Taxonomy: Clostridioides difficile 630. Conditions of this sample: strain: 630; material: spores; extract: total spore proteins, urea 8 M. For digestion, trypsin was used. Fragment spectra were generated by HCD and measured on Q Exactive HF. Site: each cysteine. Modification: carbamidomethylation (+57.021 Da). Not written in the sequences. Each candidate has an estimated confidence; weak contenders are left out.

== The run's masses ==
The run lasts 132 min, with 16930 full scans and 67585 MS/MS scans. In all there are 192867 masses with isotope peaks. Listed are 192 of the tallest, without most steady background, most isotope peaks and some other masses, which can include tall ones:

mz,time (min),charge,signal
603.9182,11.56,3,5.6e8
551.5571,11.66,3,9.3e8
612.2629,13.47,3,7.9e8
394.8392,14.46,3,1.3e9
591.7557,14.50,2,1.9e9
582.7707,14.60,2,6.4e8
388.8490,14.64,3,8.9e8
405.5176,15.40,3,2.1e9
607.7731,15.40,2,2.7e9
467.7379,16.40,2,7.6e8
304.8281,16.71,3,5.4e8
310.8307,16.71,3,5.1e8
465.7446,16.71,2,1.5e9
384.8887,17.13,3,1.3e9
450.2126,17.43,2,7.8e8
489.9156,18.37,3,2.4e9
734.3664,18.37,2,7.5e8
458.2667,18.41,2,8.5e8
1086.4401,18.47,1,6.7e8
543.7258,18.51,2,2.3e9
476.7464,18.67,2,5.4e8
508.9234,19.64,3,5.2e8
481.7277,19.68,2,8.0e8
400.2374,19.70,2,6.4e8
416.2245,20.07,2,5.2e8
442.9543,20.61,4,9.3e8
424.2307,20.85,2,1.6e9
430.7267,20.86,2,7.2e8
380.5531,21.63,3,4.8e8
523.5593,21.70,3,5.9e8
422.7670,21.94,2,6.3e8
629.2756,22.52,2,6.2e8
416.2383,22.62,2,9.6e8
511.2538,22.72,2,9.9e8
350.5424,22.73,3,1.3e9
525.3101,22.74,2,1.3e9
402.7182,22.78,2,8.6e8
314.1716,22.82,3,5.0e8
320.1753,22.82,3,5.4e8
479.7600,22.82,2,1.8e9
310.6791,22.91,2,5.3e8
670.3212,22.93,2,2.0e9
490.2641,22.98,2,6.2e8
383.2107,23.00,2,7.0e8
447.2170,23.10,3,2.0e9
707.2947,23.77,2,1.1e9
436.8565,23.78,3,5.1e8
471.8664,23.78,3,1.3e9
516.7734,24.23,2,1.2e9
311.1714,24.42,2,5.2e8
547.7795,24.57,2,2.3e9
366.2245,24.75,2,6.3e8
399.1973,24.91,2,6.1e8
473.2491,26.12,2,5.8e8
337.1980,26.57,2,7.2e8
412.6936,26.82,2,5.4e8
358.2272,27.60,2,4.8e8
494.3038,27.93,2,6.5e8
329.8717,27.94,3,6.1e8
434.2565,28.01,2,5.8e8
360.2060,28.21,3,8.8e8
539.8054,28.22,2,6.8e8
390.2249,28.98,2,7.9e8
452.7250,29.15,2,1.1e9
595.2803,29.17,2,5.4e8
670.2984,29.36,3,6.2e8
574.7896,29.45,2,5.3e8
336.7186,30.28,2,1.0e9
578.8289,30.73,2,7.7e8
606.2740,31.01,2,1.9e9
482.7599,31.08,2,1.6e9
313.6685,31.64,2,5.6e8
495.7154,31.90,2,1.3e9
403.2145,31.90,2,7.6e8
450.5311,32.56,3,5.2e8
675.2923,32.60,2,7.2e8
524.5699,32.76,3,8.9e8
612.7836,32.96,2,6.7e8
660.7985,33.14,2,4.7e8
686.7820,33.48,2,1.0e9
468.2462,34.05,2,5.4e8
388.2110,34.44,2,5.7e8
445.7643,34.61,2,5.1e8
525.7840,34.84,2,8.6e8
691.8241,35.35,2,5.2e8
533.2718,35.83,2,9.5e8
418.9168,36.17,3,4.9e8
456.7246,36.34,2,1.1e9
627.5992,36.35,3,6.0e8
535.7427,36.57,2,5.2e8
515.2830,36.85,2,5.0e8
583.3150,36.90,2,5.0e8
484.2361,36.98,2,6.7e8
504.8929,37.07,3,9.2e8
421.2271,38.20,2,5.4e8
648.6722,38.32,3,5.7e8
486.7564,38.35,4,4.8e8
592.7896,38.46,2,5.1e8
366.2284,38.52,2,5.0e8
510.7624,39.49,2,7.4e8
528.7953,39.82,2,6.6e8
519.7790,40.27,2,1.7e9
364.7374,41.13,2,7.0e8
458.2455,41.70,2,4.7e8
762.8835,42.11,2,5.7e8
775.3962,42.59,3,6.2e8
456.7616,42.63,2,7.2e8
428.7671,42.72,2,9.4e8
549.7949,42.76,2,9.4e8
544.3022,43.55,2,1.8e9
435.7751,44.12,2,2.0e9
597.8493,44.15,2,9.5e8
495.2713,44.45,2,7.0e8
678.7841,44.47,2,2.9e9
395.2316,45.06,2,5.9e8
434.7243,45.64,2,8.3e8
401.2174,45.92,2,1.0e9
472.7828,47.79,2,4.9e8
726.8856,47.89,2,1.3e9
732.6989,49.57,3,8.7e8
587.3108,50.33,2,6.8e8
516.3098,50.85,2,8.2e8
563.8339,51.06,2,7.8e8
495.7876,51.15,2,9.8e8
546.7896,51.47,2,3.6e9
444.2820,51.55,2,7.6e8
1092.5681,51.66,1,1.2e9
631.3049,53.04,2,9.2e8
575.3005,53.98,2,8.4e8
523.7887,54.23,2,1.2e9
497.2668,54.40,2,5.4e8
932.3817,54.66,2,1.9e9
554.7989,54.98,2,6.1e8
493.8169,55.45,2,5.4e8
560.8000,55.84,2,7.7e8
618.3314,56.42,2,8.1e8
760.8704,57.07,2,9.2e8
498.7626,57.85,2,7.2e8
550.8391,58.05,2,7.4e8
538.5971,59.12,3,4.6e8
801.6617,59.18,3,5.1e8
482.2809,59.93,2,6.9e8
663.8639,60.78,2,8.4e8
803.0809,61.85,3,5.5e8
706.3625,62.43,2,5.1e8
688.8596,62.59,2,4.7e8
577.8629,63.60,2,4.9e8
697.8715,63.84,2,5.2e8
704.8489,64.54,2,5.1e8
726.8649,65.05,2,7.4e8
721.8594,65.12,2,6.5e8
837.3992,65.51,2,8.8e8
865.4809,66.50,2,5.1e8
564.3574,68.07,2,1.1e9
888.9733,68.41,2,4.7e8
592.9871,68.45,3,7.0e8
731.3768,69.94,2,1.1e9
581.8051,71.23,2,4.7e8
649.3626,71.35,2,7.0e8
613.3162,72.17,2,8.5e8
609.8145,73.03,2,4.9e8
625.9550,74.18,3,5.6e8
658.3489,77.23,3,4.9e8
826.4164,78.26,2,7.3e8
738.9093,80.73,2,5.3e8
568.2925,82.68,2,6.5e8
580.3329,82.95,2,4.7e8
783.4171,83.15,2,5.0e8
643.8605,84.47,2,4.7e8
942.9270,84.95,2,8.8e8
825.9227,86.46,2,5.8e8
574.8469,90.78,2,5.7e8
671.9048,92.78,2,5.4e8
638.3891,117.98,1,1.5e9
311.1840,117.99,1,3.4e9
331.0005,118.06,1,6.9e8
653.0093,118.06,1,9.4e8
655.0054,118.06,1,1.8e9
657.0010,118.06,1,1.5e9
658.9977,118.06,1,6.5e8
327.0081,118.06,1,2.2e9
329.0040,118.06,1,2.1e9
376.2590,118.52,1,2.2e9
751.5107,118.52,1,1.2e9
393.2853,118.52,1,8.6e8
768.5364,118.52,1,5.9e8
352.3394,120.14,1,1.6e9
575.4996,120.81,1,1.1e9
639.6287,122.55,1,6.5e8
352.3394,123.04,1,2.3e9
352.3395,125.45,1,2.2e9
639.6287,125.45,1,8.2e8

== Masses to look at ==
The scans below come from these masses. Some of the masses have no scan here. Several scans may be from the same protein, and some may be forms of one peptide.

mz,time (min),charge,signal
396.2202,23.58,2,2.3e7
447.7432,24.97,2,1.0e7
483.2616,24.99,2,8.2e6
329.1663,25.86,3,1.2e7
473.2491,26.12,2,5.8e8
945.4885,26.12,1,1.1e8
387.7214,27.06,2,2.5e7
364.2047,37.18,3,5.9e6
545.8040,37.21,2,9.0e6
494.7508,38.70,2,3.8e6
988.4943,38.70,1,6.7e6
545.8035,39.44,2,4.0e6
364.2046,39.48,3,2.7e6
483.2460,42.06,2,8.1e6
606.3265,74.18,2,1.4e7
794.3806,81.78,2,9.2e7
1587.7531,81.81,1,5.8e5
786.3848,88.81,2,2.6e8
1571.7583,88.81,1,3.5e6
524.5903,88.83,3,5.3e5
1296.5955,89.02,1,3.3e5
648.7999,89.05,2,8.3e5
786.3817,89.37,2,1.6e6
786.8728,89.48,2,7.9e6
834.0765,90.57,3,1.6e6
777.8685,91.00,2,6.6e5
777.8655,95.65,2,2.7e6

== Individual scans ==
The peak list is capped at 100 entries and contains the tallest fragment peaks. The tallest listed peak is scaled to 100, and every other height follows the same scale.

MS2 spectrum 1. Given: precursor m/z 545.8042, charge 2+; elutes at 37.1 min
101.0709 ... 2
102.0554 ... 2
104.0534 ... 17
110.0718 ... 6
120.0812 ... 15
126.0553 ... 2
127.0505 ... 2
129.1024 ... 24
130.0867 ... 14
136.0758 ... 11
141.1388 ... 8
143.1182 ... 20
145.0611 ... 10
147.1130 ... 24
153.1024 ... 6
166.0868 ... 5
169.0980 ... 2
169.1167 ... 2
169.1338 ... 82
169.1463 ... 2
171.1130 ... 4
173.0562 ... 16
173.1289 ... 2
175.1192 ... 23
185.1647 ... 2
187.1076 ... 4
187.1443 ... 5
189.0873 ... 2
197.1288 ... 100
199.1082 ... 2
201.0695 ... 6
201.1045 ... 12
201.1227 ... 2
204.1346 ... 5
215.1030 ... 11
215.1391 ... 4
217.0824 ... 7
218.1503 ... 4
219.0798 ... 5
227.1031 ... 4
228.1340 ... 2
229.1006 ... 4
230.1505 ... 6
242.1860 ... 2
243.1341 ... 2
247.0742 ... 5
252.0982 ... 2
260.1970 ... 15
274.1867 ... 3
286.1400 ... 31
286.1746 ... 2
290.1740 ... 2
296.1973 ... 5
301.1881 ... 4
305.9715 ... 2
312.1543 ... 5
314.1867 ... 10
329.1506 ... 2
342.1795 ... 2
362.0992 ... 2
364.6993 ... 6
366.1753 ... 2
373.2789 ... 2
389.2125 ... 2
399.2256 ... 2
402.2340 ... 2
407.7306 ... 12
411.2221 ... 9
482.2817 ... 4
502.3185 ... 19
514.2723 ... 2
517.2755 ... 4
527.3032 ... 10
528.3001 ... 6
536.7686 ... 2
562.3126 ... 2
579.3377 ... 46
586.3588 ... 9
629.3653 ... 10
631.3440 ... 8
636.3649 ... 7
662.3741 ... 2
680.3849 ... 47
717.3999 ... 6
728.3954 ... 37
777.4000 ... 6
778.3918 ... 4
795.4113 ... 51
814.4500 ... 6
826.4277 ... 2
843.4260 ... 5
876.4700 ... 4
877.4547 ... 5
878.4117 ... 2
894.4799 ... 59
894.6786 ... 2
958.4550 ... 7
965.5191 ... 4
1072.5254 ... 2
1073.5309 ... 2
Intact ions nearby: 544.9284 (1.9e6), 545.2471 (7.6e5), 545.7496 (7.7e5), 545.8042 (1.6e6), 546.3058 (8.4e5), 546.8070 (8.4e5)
Rank 1: [Delta:H(2)C(2)]-VAVDTPAHVR - 85%
Matched peaks: 197.13 (b2), 169.13 (a2), 894.48 (y8), 795.41 (y7), 680.38 (y6), 579.34 (y5), 286.14 (int. AVD), 175.12 (y1), 143.12 (int. AV-CO), 215.10 (int. VD), 411.22 (b4), 217.08 (int. DT), 110.07 (imm. H), 777.40 (y7-H2O), 296.20 (b3), 877.45 (y8-NH3), 171.11 (int. AV), 876.47 (y8-H2O), 187.11 (int. VD-CO), 778.39 (y7-NH3), 482.28 (y4), 965.52 (y9), 274.19 (y2), 199.11 (int. TP), 189.09 (int. DT-CO), 562.31 (y5-NH3), 169.10 (int. PA), 662.37 (y6-H2O), 290.17 (y5(2+))

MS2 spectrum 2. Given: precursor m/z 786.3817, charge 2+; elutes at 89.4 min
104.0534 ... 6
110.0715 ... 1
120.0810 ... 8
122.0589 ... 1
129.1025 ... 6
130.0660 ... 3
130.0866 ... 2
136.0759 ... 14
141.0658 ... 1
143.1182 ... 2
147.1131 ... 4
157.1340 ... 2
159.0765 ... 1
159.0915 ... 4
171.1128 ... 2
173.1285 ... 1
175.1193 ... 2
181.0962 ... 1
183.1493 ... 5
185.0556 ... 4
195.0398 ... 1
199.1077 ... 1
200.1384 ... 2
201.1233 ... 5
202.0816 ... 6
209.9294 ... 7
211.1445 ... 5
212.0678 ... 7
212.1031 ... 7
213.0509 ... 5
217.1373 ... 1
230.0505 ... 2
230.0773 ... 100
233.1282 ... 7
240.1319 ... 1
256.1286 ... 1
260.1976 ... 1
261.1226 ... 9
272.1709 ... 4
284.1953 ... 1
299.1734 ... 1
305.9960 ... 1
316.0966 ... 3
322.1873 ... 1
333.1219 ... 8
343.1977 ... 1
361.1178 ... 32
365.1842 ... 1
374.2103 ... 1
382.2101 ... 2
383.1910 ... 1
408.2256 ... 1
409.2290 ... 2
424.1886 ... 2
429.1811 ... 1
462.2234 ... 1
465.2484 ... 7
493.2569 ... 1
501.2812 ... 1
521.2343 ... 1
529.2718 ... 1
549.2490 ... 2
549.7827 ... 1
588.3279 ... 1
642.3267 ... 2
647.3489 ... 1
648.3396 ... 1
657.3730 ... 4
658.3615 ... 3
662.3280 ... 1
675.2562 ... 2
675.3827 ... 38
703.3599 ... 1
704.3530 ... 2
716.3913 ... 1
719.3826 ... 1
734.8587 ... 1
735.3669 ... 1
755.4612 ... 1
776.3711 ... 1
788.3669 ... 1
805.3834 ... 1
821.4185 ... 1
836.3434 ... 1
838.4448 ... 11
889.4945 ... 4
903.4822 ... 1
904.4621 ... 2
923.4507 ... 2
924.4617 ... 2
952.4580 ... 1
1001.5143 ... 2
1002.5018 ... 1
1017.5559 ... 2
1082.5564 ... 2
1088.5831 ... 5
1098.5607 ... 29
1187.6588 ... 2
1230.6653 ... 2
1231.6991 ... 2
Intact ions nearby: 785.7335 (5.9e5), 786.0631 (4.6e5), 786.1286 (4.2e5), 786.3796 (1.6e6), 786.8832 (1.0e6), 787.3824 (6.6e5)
Rank 1: DNMIPYYPLGNFK - 99%
Matched peaks: 230.08 (b2), 675.38 (y6), 361.12 (b3), 1098.56 (y9), 136.08 (imm. Y), 838.44 (y7), 261.12 (int. PY), 120.08 (imm. F), 333.12 (a3), 233.13 (int. PY-CO), 212.07 (b2-H2O), 465.25 (y4), 129.10 (y1-H2O), 202.08 (a2), 104.05 (imm. M), 183.15 (int. IP-CO), 213.05 (b2-NH3), 211.14 (int. IP), 147.11 (y1), 658.36 (y6-NH3), 382.21 (int. PLGN), 424.19 (int. PYY), 130.09 (y1-NH3), 1001.51 (y8), 171.11 (int. LG), 143.12 (int. LG-CO), 374.21 (int. IPY), 549.78 (y9(2+)), 821.42 (y7-NH3), 408.23 (y3)

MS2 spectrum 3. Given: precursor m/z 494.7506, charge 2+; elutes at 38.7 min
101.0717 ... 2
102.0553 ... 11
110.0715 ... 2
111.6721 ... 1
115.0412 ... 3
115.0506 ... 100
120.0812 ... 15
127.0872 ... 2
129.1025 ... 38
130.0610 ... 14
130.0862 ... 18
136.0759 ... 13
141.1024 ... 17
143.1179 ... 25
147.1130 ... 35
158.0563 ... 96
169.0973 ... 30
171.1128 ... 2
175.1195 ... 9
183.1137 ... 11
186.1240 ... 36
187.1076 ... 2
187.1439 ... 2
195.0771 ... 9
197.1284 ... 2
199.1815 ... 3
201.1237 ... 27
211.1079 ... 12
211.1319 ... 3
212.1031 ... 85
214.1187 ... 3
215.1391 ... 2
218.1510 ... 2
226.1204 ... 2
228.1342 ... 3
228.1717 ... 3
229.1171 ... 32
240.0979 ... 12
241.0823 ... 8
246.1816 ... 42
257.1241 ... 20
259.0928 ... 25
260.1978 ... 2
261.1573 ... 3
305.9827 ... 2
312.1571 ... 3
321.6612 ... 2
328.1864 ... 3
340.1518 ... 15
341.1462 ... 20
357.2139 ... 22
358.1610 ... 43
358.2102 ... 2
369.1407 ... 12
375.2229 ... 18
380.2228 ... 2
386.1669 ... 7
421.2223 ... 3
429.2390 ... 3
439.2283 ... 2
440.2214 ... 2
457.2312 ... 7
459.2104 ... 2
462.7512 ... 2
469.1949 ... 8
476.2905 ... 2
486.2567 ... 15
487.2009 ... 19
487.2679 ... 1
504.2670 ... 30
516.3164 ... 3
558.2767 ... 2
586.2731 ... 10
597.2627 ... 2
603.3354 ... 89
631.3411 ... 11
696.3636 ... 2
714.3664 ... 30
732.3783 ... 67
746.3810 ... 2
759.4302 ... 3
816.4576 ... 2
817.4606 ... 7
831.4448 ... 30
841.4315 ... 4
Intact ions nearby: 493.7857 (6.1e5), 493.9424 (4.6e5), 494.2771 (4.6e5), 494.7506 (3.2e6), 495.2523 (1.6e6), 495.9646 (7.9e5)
Rank 1: [Carbamyl]-NVEVEEVK - 85%
Matched peaks: 158.06 (b1), 603.34 (y5), 732.38 (y6), 358.16 (int. EVE), 246.18 (y2), 129.10 (y1-H2O), 147.11 (y1), 229.12 (int. VE), 714.37 (y6-H2O), 831.44 (y7), 504.27 (y4), 201.12 (int. VE-CO), 259.09 (int. EE), 357.21 (y3-H2O), 257.12 (b2), 487.20 (int. EVEE), 375.22 (y3), 130.09 (y1-NH3), 340.15 (int. EVE-H2O), 486.26 (y4-H2O), 130.06 (a1), 240.10 (b2-NH3), 211.11 (int. VE-H2O), 369.14 (b3-NH3), 102.06 (imm. E), 241.08 (int. EE-H2O), 457.23 (int. VEVE), 386.17 (b3), 228.17 (y2-H2O), 328.19 (int. VEV)

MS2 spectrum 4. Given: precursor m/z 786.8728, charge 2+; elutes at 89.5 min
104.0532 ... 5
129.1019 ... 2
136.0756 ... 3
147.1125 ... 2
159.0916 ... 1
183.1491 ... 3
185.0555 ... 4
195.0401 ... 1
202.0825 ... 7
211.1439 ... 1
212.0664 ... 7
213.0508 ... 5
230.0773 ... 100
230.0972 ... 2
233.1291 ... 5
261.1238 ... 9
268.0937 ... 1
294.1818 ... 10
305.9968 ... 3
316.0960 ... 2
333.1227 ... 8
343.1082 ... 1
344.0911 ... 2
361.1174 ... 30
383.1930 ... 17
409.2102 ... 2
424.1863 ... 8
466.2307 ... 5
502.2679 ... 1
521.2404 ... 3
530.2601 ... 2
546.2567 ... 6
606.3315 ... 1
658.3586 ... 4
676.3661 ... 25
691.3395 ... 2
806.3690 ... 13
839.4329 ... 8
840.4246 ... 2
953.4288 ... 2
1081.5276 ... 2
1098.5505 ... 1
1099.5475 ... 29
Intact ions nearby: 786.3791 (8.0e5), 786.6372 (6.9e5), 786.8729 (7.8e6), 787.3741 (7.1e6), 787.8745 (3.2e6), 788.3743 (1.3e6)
Compared with scan 2, this peptide measures about 0.98 Da heavier. The peaks in common include that scan's b2, b3 and y1. Shifted by that mass: that scan's y3 to 409.21, y4 to 466.23, y6 to 676.37, y7 to 839.43, y9 to 1099.55.
Rank 1: DNMIPYYPLGN[Deamidated]FK - 99%
Matched peaks: 230.08 (b2), 361.12 (b3), 1099.55 (y9), 676.37 (y6), 383.19 (int. PLGN[Deamidated]), 294.18 (y2), 261.12 (int. PY), 839.43 (y7), 333.12 (a3), 424.19 (int. PYY), 212.07 (b2-H2O), 202.08 (a2), 466.23 (y4), 213.05 (b2-NH3), 104.05 (imm. M), 233.13 (int. PY-CO), 136.08 (imm. Y), 521.24 (int. PYYP), 183.15 (int. IP-CO), 530.26 (int. PLGN[Deamidated]F), 409.21 (y3), 129.10 (y1-H2O), 344.09 (b3-NH3), 147.11 (y1), 211.14 (int. IP), 343.11 (b3-H2O)

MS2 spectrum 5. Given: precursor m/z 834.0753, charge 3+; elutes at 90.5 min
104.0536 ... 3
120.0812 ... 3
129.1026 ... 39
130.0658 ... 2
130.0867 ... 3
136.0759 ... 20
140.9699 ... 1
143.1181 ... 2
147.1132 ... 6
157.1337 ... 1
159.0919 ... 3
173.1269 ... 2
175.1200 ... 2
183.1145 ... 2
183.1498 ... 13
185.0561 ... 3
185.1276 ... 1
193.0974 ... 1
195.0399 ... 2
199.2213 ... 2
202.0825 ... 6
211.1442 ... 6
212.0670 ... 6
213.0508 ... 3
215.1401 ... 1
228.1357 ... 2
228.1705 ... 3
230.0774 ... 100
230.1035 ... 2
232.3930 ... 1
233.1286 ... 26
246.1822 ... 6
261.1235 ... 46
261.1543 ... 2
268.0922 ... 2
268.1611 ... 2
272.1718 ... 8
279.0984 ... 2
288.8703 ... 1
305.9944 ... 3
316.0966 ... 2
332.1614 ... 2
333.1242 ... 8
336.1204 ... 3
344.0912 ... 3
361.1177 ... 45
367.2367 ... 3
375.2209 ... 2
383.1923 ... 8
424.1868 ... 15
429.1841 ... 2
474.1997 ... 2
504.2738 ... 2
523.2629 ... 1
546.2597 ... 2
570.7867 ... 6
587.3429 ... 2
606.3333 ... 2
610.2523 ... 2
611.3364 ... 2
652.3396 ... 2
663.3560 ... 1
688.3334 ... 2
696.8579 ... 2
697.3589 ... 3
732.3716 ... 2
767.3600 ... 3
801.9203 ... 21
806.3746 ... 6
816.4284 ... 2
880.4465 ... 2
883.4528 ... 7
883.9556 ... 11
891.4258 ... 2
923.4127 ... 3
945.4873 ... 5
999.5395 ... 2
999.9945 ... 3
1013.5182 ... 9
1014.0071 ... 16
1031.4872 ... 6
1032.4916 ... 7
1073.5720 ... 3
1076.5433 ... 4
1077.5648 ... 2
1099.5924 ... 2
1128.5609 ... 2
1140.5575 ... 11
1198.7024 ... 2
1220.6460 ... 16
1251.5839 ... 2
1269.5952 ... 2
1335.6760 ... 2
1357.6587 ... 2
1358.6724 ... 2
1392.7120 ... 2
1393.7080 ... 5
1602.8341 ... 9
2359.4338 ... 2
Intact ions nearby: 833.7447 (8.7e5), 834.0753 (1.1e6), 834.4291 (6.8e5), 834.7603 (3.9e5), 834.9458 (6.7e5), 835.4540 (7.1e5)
Rank 1: DNMIPYYPLGN[Deamidated]FKNVEVEEVK as its M+1 isotope - 90%
Matched peaks: 230.08 (b2), 261.12 (int. PY), 361.12 (b3), 129.10 (y1-H2O), 233.13 (int. PY-CO), 801.92 (y14(2+)), 136.08 (imm. Y), 1220.65 (y10), 424.19 (int. PYY), 183.15 (int. IP-CO), 883.96 (y15(2+) 13C), 1602.83 (y14), 1013.52 (y17(2+)), 383.19 (int. PLGN[Deamidated]), 333.12 (a3), 883.45 (y15(2+)), 212.07 (b2-H2O), 246.18 (y2), 202.08 (a2), 147.11 (y1), 211.14 (int. IP), 945.49 (y8), 1393.71 (y12 13C), 130.09 (y1-NH3), 213.05 (b2-NH3), 1073.57 (y9), 228.17 (y2-H2O), 344.09 (b3-NH3), 697.36 (y12(2+) 13C), 120.08 (imm. F), 104.05 (imm. M), 1335.68 (y11), 1392.71 (y12), 474.20 (b4), 732.37 (y6), 688.33 (y12-NH3(2+)), 696.86 (y12(2+)), 375.22 (y3), 504.27 (y4)

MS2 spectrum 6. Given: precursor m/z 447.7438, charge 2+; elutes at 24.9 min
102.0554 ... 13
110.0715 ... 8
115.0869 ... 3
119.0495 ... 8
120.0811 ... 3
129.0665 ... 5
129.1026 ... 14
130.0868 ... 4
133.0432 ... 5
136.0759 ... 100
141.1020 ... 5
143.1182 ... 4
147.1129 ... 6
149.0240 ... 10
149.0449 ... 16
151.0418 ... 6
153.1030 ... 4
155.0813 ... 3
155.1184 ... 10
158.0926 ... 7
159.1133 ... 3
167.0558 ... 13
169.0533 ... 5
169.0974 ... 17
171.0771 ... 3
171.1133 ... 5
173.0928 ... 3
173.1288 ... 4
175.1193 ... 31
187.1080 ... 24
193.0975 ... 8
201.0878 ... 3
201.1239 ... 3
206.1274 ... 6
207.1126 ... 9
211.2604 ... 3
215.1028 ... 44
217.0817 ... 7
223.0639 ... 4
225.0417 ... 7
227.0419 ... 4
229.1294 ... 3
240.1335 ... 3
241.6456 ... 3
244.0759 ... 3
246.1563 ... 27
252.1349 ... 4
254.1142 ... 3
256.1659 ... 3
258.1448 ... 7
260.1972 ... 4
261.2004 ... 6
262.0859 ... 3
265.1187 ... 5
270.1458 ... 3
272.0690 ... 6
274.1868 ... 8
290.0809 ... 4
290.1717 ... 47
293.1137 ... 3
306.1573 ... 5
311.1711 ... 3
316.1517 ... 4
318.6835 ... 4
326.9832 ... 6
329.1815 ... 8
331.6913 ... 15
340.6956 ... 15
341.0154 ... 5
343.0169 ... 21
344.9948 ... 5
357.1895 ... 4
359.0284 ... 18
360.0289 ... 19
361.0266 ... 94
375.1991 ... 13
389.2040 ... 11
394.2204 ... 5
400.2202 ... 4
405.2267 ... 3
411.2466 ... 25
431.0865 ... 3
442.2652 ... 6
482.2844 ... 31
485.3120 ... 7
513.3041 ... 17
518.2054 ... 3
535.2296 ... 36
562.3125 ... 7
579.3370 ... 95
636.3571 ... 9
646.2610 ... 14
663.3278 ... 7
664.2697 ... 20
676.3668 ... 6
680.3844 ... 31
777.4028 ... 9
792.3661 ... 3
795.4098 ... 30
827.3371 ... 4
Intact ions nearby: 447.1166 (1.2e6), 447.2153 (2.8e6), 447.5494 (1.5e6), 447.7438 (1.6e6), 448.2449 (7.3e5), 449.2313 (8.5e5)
Compared with scan 1, the neutral mass is about 196.12 Da lighter. The peaks in common include scan 1's y1, y2, y4, y5, y5(2+), y6 and y7. Shifted by that mass: that scan's b4 to 215.10 (b2 here).
Rank 1: VDTPAHVR - 99%
Matched peaks: 579.34 (y5), 290.17 (y5(2+)), 215.10 (b2), 175.12 (y1), 680.38 (y6), 482.28 (y4), 795.41 (y7), 411.25 (y3), 187.11 (a2), 331.69 (y6-H2O(2+)), 340.70 (y6(2+)), 389.20 (y7-H2O(2+)), 777.40 (y7-H2O), 274.19 (y2), 110.07 (imm. H), 158.09 (y1-NH3), 562.31 (y5-NH3), 306.16 (int. PAH), 394.22 (y3-NH3), 316.15 (b3), 252.13 (int. TPA-H2O), 405.23 (int. PAHV), 270.15 (int. TPA), 241.65 (y4(2+))

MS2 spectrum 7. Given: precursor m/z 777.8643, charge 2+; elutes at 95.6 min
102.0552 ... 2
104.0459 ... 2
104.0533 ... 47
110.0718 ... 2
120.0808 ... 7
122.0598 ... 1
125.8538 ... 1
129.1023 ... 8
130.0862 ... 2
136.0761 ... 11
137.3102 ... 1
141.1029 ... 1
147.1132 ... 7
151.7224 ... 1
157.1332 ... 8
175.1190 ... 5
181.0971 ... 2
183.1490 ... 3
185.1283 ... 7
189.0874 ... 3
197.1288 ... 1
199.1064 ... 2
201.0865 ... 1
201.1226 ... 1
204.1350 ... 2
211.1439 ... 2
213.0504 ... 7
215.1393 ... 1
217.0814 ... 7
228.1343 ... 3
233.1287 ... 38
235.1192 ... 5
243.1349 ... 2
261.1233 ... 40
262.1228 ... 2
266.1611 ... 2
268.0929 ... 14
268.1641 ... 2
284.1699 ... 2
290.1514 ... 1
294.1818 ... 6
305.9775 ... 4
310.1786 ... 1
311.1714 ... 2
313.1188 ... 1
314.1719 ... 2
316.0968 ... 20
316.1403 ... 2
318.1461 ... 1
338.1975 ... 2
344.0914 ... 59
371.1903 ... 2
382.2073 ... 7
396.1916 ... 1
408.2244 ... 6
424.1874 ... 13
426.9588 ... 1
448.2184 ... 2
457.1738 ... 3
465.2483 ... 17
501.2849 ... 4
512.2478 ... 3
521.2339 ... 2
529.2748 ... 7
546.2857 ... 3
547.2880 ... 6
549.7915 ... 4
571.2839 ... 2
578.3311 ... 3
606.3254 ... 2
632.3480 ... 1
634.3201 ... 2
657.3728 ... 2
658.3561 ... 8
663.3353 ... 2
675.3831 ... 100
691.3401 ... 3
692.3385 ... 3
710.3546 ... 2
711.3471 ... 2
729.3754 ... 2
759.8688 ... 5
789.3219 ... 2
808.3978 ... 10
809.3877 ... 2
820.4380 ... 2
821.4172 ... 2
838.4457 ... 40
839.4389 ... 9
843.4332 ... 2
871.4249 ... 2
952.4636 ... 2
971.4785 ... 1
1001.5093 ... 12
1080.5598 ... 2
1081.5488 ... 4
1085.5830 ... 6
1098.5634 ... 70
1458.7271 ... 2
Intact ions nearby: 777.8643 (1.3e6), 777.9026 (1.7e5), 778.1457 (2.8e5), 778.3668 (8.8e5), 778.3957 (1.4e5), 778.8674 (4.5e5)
Against scan 2, the neutral mass is about 17.03 Da lighter. Recurring here: scan 2's y1, y3, y4, y6, y7, y8 and y9. Moved by the same mass: that scan's b3 to 344.09.
Rank 1: DN[Ammonia-loss]MIPYYPLGNFK - 70%
Matched peaks: 675.38 (y6), 1098.56 (y9), 344.09 (b3), 104.05 (imm. M), 838.45 (y7), 261.12 (int. PY), 233.13 (int. PY-CO), 316.10 (a3), 465.25 (y4), 424.19 (int. PYY), 1001.51 (y8), 136.08 (imm. Y), 658.36 (y6-NH3), 129.10 (y1-H2O), 529.27 (int. PLGNF), 382.21 (int. PLGN), 213.05 (b2), 147.11 (y1), 120.08 (imm. F), 294.18 (y2), 408.22 (y3), 457.17 (b4), 183.15 (int. IP-CO), 578.33 (y5), 211.14 (int. IP), 268.16 (int. PLG), 634.32 (int. PYYPL), 338.20 (y6(2+)), 606.33 (y10(2+)), 821.42 (y7-NH3), 663.34 (y11-NH3(2+)), 448.22 (y4-NH3), 130.09 (y1-NH3)

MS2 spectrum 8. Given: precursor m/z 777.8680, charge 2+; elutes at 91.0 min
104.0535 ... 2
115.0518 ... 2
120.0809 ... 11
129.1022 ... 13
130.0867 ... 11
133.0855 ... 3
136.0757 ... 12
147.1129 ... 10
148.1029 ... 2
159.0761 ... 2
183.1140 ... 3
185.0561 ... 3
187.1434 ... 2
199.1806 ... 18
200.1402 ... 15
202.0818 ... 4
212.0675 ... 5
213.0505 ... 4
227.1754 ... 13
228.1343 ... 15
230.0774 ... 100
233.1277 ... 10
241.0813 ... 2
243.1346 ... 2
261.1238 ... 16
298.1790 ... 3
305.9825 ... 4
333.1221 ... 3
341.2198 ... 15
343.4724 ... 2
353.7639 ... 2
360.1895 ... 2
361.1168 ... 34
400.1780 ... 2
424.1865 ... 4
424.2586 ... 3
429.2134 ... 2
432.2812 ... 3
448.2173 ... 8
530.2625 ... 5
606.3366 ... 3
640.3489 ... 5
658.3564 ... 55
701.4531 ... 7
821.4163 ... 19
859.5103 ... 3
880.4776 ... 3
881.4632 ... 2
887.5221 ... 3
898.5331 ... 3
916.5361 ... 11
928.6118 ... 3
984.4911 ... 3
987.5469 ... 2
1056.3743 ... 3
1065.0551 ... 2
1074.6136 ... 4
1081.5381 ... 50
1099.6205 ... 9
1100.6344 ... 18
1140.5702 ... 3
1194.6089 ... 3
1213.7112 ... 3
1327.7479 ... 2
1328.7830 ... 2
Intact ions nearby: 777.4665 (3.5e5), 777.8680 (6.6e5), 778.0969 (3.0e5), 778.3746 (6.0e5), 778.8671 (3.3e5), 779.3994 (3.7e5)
Relative to scan 2, the neutral mass is about 17.03 Da lighter. Shared peaks include scan 2's b2, b3 and y1. Moved by the same mass: that scan's y4 to 448.22, y6 to 658.36, y7 to 821.42, y8 to 984.49, y9 to 1081.54.
Rank 1: DNMIPYYPLGN[Ammonia-loss]FK - 70%
Matched peaks: 230.08 (b2), 658.36 (y6), 1081.54 (y9), 361.12 (b3), 821.42 (y7), 261.12 (int. PY), 129.10 (y1-H2O), 136.08 (imm. Y), 120.08 (imm. F), 130.09 (y1-NH3), 233.13 (int. PY-CO), 147.11 (y1), 448.22 (y4), 212.07 (b2-H2O), 202.08 (a2), 213.05 (b2-NH3), 424.19 (int. PYY), 1194.61 (y10), 333.12 (a3), 984.49 (y8), 104.05 (imm. M)

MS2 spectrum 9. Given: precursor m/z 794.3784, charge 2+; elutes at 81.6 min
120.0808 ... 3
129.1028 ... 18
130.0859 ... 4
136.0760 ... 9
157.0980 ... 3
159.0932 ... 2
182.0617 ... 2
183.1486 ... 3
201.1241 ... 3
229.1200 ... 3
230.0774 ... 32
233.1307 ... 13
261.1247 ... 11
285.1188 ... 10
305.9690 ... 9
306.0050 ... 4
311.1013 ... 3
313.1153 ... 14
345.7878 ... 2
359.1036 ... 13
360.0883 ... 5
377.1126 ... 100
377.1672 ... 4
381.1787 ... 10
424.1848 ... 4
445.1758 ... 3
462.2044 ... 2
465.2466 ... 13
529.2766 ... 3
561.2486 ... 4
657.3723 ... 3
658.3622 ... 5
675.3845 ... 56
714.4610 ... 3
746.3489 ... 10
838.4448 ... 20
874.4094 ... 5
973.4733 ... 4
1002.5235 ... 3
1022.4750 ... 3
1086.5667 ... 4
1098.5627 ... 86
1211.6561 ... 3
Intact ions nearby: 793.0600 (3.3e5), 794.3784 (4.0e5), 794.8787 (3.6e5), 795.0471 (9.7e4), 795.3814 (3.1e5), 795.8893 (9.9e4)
Relative to scan 2, the neutral mass is about 15.99 Da heavier. Recurring here: scan 2's b2, y4, y6, y7 and y9. Moved by the same mass: scan 2's b3 to 377.11.
Rank 1: DNM[Oxidation]IPYYPLGNFK - 99%
Matched peaks: 377.11 (b3), 1098.56 (y9), 675.38 (y6), 230.08 (b2), 838.44 (y7), 129.10 (y1-H2O), 313.12 (b3-CH4SO), 359.10 (b3-H2O), 233.13 (int. M[Oxidation]I-CO), 465.25 (y4), 261.12 (int. M[Oxidation]I), 136.08 (imm. Y), 360.09 (b3-NH3), 658.36 (y6-NH3), 424.18 (int. PYY), 130.09 (y1-NH3), 1211.66 (y10), 529.28 (int. PLGNF), 120.08 (imm. F)

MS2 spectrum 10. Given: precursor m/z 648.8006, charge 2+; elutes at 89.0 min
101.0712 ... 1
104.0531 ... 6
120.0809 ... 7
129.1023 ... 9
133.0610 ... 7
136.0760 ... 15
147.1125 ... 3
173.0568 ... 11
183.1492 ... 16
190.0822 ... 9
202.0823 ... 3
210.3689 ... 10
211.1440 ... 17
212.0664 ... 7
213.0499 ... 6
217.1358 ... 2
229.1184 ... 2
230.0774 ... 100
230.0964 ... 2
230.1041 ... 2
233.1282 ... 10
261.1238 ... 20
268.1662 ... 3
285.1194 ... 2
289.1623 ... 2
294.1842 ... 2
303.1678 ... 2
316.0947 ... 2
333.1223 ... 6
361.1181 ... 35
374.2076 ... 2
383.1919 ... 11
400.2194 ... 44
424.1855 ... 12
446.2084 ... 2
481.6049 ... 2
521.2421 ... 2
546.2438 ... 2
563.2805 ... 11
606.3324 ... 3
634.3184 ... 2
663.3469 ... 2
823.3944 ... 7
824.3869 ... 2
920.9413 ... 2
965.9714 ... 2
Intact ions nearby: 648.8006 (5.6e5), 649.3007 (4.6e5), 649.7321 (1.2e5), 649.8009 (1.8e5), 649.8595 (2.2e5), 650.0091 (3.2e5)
Against scan 2, this peptide measures about 275.16 Da lighter. The peaks in common include that scan's b2 and b3. Moved by the same mass: scan 2's y3 to 133.06 (y1 here), y4 to 190.08 (y2 here), y6 to 400.22 (y4 here), y7 to 563.28 (y5 here), y9 to 823.39 (y7 here).
Rank 1: DNMIPYYPLGN - 99%
Matched peaks: 230.08 (b2), 400.22 (y4), 361.12 (b3), 261.12 (int. PY), 211.14 (int. IP), 183.15 (int. IP-CO), 136.08 (imm. Y), 424.19 (int. PYY), 383.19 (y4-NH3), 563.28 (y5), 173.06 (y2-NH3), 233.13 (int. PY-CO), 190.08 (y2), 212.07 (b2-H2O), 133.06 (y1), 823.39 (y7), 213.05 (b2-NH3), 333.12 (a3), 104.05 (imm. M), 268.17 (int. PLG), 202.08 (a2), 303.17 (y3), 521.24 (int. PYYP), 374.21 (int. IPY)

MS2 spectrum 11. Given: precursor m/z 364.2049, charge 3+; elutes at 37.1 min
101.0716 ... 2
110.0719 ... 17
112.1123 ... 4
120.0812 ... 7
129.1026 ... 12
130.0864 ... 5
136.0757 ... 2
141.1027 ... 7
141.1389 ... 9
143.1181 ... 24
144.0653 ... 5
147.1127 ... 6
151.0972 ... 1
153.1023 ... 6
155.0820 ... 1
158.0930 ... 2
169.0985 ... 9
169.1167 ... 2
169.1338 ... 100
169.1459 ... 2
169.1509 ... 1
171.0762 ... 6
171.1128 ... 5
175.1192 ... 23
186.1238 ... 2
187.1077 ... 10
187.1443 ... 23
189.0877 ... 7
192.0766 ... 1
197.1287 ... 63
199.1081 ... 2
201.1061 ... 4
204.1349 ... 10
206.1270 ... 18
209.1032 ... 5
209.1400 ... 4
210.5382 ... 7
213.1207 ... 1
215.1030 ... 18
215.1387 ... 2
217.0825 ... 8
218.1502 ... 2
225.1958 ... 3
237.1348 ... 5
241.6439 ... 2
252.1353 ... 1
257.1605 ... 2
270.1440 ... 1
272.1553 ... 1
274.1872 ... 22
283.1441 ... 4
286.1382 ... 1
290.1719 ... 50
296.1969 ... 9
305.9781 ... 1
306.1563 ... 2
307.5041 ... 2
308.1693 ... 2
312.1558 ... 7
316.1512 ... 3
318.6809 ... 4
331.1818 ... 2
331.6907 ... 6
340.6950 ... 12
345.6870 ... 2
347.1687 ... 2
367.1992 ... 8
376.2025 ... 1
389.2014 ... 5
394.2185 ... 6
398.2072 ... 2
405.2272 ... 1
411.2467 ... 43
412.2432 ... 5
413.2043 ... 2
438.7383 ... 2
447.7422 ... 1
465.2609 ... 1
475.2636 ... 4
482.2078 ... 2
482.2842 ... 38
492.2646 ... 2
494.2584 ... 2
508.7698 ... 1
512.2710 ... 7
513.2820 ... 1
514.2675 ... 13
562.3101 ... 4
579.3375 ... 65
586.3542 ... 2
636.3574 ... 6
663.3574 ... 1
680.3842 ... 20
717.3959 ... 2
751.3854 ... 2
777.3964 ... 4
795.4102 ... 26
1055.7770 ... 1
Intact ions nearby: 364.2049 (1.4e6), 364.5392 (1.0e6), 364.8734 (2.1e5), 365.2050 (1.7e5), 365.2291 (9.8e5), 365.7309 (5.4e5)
The same neutral mass as scan 1, in a different charge state and at about the same time. Shared peaks include scan 1's b3, y1, y2, y4, y5, y5(2+), y6 and y7.
Rank 1: [Delta:H(2)C(2)]-VAVDTPAHVR - 90%
Matched peaks: 169.13 (a2), 579.34 (y5), 197.13 (b2), 290.17 (y5(2+)), 411.25 (y3), 482.28 (y4), 795.41 (y7), 143.12 (int. AV-CO), 175.12 (y1), 274.19 (y2), 680.38 (y6), 215.10 (int. VD), 206.13 (y3(2+)), 110.07 (imm. H), 340.70 (y6(2+)), 187.11 (int. VD-CO), 169.10 (int. PA), 296.20 (b3), 217.08 (int. DT), 512.27 (b5), 141.10 (int. PA-CO), 189.09 (int. DT-CO), 331.69 (y6-H2O(2+)), 394.22 (y3-NH3), 171.11 (int. AV), 389.20 (y7-H2O(2+)), 209.10 (int. AH), 237.13 (int. HV), 209.14 (int. HV-CO), 777.40 (y7-H2O), 562.31 (y5-NH3), 316.15 (int. VDT), 306.16 (int. PAH), 398.21 (y7(2+)), 241.64 (y4(2+)), 494.26 (b5-H2O), 413.20 (int. VDTP), 308.17 (int. AHV), 438.74 (y8-H2O(2+)), 199.11 (int. TP), 158.09 (y1-NH3), 257.16 (y2-NH3), 270.14 (int. TPA), 286.14 (int. AVD), 405.23 (int. PAHV), 252.14 (int. TPA-H2O), 465.26 (y4-NH3), 447.74 (y8(2+)), 663.36 (y6-NH3)

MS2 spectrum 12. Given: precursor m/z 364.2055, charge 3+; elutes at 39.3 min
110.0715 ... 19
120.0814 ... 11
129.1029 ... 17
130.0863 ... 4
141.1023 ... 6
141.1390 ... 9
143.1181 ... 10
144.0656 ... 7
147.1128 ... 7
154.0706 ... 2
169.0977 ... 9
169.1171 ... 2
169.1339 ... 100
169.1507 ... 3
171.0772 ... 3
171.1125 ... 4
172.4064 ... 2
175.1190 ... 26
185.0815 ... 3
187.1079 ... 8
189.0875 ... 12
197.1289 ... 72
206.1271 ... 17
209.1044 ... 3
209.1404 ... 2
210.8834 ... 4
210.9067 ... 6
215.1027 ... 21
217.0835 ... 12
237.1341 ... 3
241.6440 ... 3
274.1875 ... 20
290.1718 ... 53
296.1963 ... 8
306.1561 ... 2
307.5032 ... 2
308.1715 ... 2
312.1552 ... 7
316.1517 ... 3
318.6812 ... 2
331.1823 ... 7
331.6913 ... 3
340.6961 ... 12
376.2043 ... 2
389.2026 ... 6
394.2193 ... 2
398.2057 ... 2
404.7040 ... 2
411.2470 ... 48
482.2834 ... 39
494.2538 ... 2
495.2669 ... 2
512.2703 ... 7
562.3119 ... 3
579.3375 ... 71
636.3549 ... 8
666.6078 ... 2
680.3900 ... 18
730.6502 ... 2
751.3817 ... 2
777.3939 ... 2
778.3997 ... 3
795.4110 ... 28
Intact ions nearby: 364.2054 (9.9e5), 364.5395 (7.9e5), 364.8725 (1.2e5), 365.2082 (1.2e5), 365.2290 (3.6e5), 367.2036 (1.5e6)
The same neutral mass as scan 1, in a different charge state, but 2 min later. Recurring here: that scan's b3, y1, y2, y4, y5, y5(2+), y6 and y7.
Rank 1: [Delta:H(2)C(2)]-VAVDTPAHVR - 90%
Matched peaks: 169.13 (a2), 197.13 (b2), 579.34 (y5), 290.17 (y5(2+)), 411.25 (y3), 482.28 (y4), 795.41 (y7), 175.12 (y1), 215.10 (int. VD), 274.19 (y2), 110.07 (imm. H), 680.39 (y6), 206.13 (y3(2+)), 189.09 (int. DT-CO), 217.08 (int. DT), 340.70 (y6(2+)), 143.12 (int. AV-CO), 169.10 (int. PA), 296.20 (b3), 187.11 (int. VD-CO), 512.27 (b5), 389.20 (y7-H2O(2+)), 141.10 (int. PA-CO), 171.11 (int. AV), 316.15 (int. VDT), 209.10 (int. AH), 237.13 (int. HV), 241.64 (y4(2+)), 562.31 (y5-NH3), 331.69 (y6-H2O(2+)), 777.39 (y7-H2O), 308.17 (int. AHV), 306.16 (int. PAH), 398.21 (y7(2+)), 394.22 (y3-NH3), 209.14 (int. HV-CO)

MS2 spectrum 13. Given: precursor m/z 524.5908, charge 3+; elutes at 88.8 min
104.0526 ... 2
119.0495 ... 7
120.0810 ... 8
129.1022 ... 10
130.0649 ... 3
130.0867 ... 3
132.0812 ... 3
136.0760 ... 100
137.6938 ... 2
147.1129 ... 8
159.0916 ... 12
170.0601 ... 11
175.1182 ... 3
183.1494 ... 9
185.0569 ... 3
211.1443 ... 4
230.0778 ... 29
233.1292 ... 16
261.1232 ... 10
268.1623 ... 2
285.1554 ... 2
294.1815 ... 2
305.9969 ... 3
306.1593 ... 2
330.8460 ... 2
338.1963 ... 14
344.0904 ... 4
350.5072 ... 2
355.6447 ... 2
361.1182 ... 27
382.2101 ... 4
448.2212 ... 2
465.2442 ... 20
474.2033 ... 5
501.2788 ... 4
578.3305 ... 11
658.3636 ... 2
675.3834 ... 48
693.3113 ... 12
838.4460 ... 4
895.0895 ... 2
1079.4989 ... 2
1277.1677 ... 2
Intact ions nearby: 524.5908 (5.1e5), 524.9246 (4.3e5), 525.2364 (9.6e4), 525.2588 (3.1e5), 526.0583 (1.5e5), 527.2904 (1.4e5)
The same neutral mass as scan 2, in a different charge state. The peaks in common include scan 2's b2, b3, y1, y4, y6 and y7.
Rank 1: DNMIPYYPLGNFK - 99%
Matched peaks: 136.08 (imm. Y), 675.38 (y6), 230.08 (b2), 361.12 (b3), 465.24 (y4), 233.13 (y4(2+)), 338.20 (y6(2+)), 578.33 (y5), 129.10 (y1-H2O), 261.12 (int. PY), 183.15 (int. IP-CO), 120.08 (imm. F), 147.11 (y1), 474.20 (b4), 838.45 (y7), 211.14 (int. IP), 382.21 (int. PLGN), 344.09 (b3-NH3), 130.09 (y1-NH3), 294.18 (y2), 658.36 (y6-NH3), 448.22 (y4-NH3), 285.16 (int. LGN), 104.05 (imm. M)

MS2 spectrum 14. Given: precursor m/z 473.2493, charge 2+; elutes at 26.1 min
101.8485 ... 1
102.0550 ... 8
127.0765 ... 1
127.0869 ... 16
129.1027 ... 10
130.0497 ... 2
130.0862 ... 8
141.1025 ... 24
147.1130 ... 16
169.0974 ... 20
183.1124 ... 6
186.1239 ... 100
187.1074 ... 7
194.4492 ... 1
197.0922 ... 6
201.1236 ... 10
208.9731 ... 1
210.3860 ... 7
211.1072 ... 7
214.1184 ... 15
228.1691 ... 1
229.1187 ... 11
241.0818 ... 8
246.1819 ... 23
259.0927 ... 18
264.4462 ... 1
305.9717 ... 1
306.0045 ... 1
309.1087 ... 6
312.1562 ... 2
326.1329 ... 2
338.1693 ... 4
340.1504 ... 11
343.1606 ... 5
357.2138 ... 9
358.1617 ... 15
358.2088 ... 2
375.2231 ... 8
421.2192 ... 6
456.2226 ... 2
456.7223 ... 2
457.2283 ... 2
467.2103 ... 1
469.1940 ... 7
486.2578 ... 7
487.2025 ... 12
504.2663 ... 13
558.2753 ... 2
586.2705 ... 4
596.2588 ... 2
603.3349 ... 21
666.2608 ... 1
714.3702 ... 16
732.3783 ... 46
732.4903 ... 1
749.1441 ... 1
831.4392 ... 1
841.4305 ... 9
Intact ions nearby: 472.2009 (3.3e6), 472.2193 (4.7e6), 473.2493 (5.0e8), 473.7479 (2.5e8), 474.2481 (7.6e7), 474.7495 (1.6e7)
Against scan 3, this peptide measures about 43.00 Da lighter. The peaks in common include that scan's y1, y2, y3, y4, y5, y6 and y7. Moved by the same mass: that scan's b2 to 214.12, b3 to 343.16.
Rank 1: NVEVEEVK - 99%
Matched peaks: 186.12 (a2), 732.38 (y6), 246.18 (y2), 603.33 (y5), 259.09 (int. EE), 714.37 (y6-H2O), 147.11 (y1), 214.12 (b2), 358.16 (int. EVE), 504.27 (y4), 487.20 (int. EVEE), 229.12 (int. VE), 340.15 (int. EVE-H2O), 201.12 (int. VE-CO), 129.10 (y1-H2O), 357.21 (y3-H2O), 130.09 (y1-NH3), 102.06 (imm. E), 241.08 (int. EE-H2O), 375.22 (y3), 211.11 (int. VE-H2O), 486.26 (y4-H2O), 197.09 (b2-NH3), 343.16 (b3), 457.23 (int. VEVE), 326.13 (b3-NH3), 831.44 (y7), 228.17 (y2-H2O)

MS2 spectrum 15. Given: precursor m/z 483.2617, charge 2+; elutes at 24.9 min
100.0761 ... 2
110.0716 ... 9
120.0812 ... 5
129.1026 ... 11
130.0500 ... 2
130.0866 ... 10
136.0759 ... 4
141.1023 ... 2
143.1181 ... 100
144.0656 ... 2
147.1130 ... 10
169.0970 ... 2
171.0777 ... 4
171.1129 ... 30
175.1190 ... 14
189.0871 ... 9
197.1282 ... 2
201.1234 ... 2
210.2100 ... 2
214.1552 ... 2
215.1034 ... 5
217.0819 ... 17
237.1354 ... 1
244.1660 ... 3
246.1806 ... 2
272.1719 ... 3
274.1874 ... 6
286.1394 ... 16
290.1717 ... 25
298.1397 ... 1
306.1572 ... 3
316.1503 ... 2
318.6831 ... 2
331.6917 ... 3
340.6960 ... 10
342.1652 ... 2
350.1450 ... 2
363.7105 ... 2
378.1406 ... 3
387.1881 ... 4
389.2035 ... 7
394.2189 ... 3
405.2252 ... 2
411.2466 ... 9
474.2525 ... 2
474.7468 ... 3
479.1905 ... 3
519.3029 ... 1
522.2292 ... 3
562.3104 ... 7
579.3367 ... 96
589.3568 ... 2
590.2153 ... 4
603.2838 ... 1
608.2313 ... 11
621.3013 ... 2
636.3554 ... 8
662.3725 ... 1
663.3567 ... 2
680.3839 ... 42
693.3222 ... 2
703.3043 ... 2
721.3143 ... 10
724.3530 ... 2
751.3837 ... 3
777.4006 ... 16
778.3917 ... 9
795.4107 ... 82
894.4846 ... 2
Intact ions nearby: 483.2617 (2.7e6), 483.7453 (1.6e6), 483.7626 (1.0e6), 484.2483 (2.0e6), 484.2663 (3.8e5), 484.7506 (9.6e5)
Relative to scan 6, this peptide measures about 71.04 Da heavier. The two peak together, so the shorter may have broken off the longer in the ion source. Recurring here: that scan's y1, y2, y3, y5, y5(2+), y6, y6(2+) and y7. Moved by the same mass: that scan's b2 to 286.14 (b3 here), b3 to 387.19 (b4 here).
Rank 1: AVDTPAHVR - 99%
Matched peaks: 143.12 (a2), 579.34 (y5), 795.41 (y7), 680.38 (y6), 171.11 (b2), 290.17 (y5(2+)), 217.08 (int. DT), 286.14 (b3), 777.40 (y7-H2O), 175.12 (y1), 340.70 (y6(2+)), 411.25 (y3), 778.39 (y7-NH3), 189.09 (int. DT-CO), 110.07 (imm. H), 562.31 (y5-NH3), 389.20 (y7-H2O(2+)), 274.19 (y2), 215.10 (int. VD), 387.19 (b4), 306.16 (int. PAH), 331.69 (y6-H2O(2+)), 394.22 (y3-NH3), 474.75 (precursor-NH3(2+)), 405.23 (int. PAHV), 474.25 (precursor-H2O(2+)), 663.36 (y6-NH3), 141.10 (int. PA-CO), 169.10 (int. PA), 894.48 (y8), 316.15 (int. VDT), 662.37 (y6-H2O), 237.14 (int. HV), 298.14 (int. VDT-H2O)

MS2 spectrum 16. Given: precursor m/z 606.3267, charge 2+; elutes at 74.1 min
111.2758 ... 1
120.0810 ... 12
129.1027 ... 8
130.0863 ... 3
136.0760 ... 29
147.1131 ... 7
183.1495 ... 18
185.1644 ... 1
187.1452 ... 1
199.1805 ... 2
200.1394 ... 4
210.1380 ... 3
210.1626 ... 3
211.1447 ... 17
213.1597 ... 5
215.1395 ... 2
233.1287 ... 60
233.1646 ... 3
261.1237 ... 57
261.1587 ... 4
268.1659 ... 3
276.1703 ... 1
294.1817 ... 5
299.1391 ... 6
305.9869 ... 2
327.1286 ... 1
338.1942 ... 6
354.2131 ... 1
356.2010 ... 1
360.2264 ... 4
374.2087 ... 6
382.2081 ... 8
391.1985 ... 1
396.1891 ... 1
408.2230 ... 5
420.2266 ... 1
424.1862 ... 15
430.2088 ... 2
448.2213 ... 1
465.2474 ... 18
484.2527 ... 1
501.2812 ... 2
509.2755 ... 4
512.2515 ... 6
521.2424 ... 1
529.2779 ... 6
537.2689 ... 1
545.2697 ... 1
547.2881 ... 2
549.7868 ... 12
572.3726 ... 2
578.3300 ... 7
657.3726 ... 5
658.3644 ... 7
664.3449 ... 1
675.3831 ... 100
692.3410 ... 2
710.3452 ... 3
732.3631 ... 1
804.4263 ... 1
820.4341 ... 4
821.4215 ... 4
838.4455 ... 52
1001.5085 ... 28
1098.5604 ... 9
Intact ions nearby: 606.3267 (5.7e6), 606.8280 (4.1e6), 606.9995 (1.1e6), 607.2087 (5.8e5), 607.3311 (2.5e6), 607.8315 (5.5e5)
Against scan 2, the neutral mass is about 360.11 Da lighter. The peaks in common include that scan's y1, y3, y4, y6, y7, y8, y9 and y9(2+).
Rank 1: IPYYPLGNFK - 99%
Matched peaks: 675.38 (y6), 233.13 (int. PY-CO), 261.12 (int. PY), 838.45 (y7), 136.08 (imm. Y), 1001.51 (y8), 183.15 (a2), 465.25 (y4), 211.14 (b2), 424.19 (int. PYY), 120.08 (imm. F), 549.79 (y9(2+)), 1098.56 (y9), 382.21 (int. PLGN), 129.10 (y1-H2O), 578.33 (y5), 147.11 (y1), 658.36 (y6-NH3), 338.19 (y6(2+)), 529.28 (int. PLGNF), 374.21 (b3), 408.22 (y3), 294.18 (y2), 821.42 (y7-NH3), 509.28 (a4), 268.17 (int. PLG), 130.09 (y1-NH3), 276.17 (y2-H2O), 521.24 (int. PYYP), 356.20 (b3-H2O), 448.22 (y4-NH3), 804.43 (b7), 537.27 (b4), 391.20 (y3-NH3)

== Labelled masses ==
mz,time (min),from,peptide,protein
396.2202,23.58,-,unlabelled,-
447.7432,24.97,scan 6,VDTPAHVR,"Ferredoxin/flavodoxin oxidoreductase,beta subunit (Q18CK7)"
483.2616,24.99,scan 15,AVDTPAHVR,"Ferredoxin/flavodoxin oxidoreductase,beta subunit (Q18CK7)"
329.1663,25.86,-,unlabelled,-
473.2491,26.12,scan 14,NVEVEEVK,"Ferredoxin/flavodoxin oxidoreductase,beta subunit (Q18CK7)"
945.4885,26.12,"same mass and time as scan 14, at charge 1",NVEVEEVK,"Ferredoxin/flavodoxin oxidoreductase,beta subunit (Q18CK7)"
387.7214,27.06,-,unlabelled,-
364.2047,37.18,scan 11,[Delta:H(2)C(2)]-VAVDTPAHVR,"Ferredoxin/flavodoxin oxidoreductase,beta subunit (Q18CK7)"
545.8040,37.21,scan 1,[Delta:H(2)C(2)]-VAVDTPAHVR,"Ferredoxin/flavodoxin oxidoreductase,beta subunit (Q18CK7)"
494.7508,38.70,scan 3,[Carbamyl]-NVEVEEVK,"Ferredoxin/flavodoxin oxidoreductase,beta subunit (Q18CK7)"
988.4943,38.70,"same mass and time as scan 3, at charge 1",[Carbamyl]-NVEVEEVK,"Ferredoxin/flavodoxin oxidoreductase,beta subunit (Q18CK7)"
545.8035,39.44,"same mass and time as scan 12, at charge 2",[Delta:H(2)C(2)]-VAVDTPAHVR,"Ferredoxin/flavodoxin oxidoreductase,beta subunit (Q18CK7)"
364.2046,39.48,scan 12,[Delta:H(2)C(2)]-VAVDTPAHVR,"Ferredoxin/flavodoxin oxidoreductase,beta subunit (Q18CK7)"
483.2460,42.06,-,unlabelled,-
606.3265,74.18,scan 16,IPYYPLGNFK,"Ferredoxin/flavodoxin oxidoreductase,beta subunit (Q18CK7)"
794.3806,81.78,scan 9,DNM[Oxidation]IPYYPLGNFK,"Ferredoxin/flavodoxin oxidoreductase,beta subunit (Q18CK7)"
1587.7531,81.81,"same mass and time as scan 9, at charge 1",DNM[Oxidation]IPYYPLGNFK,"Ferredoxin/flavodoxin oxidoreductase,beta subunit (Q18CK7)"
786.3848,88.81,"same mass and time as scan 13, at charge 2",DNMIPYYPLGNFK,"Ferredoxin/flavodoxin oxidoreductase,beta subunit (Q18CK7)"
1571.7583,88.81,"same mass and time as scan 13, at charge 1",DNMIPYYPLGNFK,"Ferredoxin/flavodoxin oxidoreductase,beta subunit (Q18CK7)"
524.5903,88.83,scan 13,DNMIPYYPLGNFK,"Ferredoxin/flavodoxin oxidoreductase,beta subunit (Q18CK7)"
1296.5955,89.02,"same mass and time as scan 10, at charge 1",DNMIPYYPLGN,"Ferredoxin/flavodoxin oxidoreductase,beta subunit (Q18CK7)"
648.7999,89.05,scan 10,DNMIPYYPLGN,"Ferredoxin/flavodoxin oxidoreductase,beta subunit (Q18CK7)"
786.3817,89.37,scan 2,DNMIPYYPLGNFK,"Ferredoxin/flavodoxin oxidoreductase,beta subunit (Q18CK7)"
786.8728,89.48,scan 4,DNMIPYYPLGN[Deamidated]FK,"Ferredoxin/flavodoxin oxidoreductase,beta subunit (Q18CK7)"
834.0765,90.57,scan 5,DNMIPYYPLGN[Deamidated]FKNVEVEEVK as its M+1 isotope,"Ferredoxin/flavodoxin oxidoreductase,beta subunit (Q18CK7)"
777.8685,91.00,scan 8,DNMIPYYPLGN[Ammonia-loss]FK (uncertain),"Ferredoxin/flavodoxin oxidoreductase,beta subunit (Q18CK7), if the peptide is right"
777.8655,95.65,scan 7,DN[Ammonia-loss]MIPYYPLGNFK (uncertain),"Ferredoxin/flavodoxin oxidoreductase,beta subunit (Q18CK7), if the peptide is right"

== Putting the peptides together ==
- Scans 1, 2, 3, 4, 5, 6, 9, 10, 11, 12, 13, 14, 15 and 16: 8 peptides of Ferredoxin/flavodoxin oxidoreductase,beta subunit (CD630_01170, Q18CK7). These scans cover residues 176-185 and 230-250 of its 250 residues. Scans 7 and 8 may belong here too.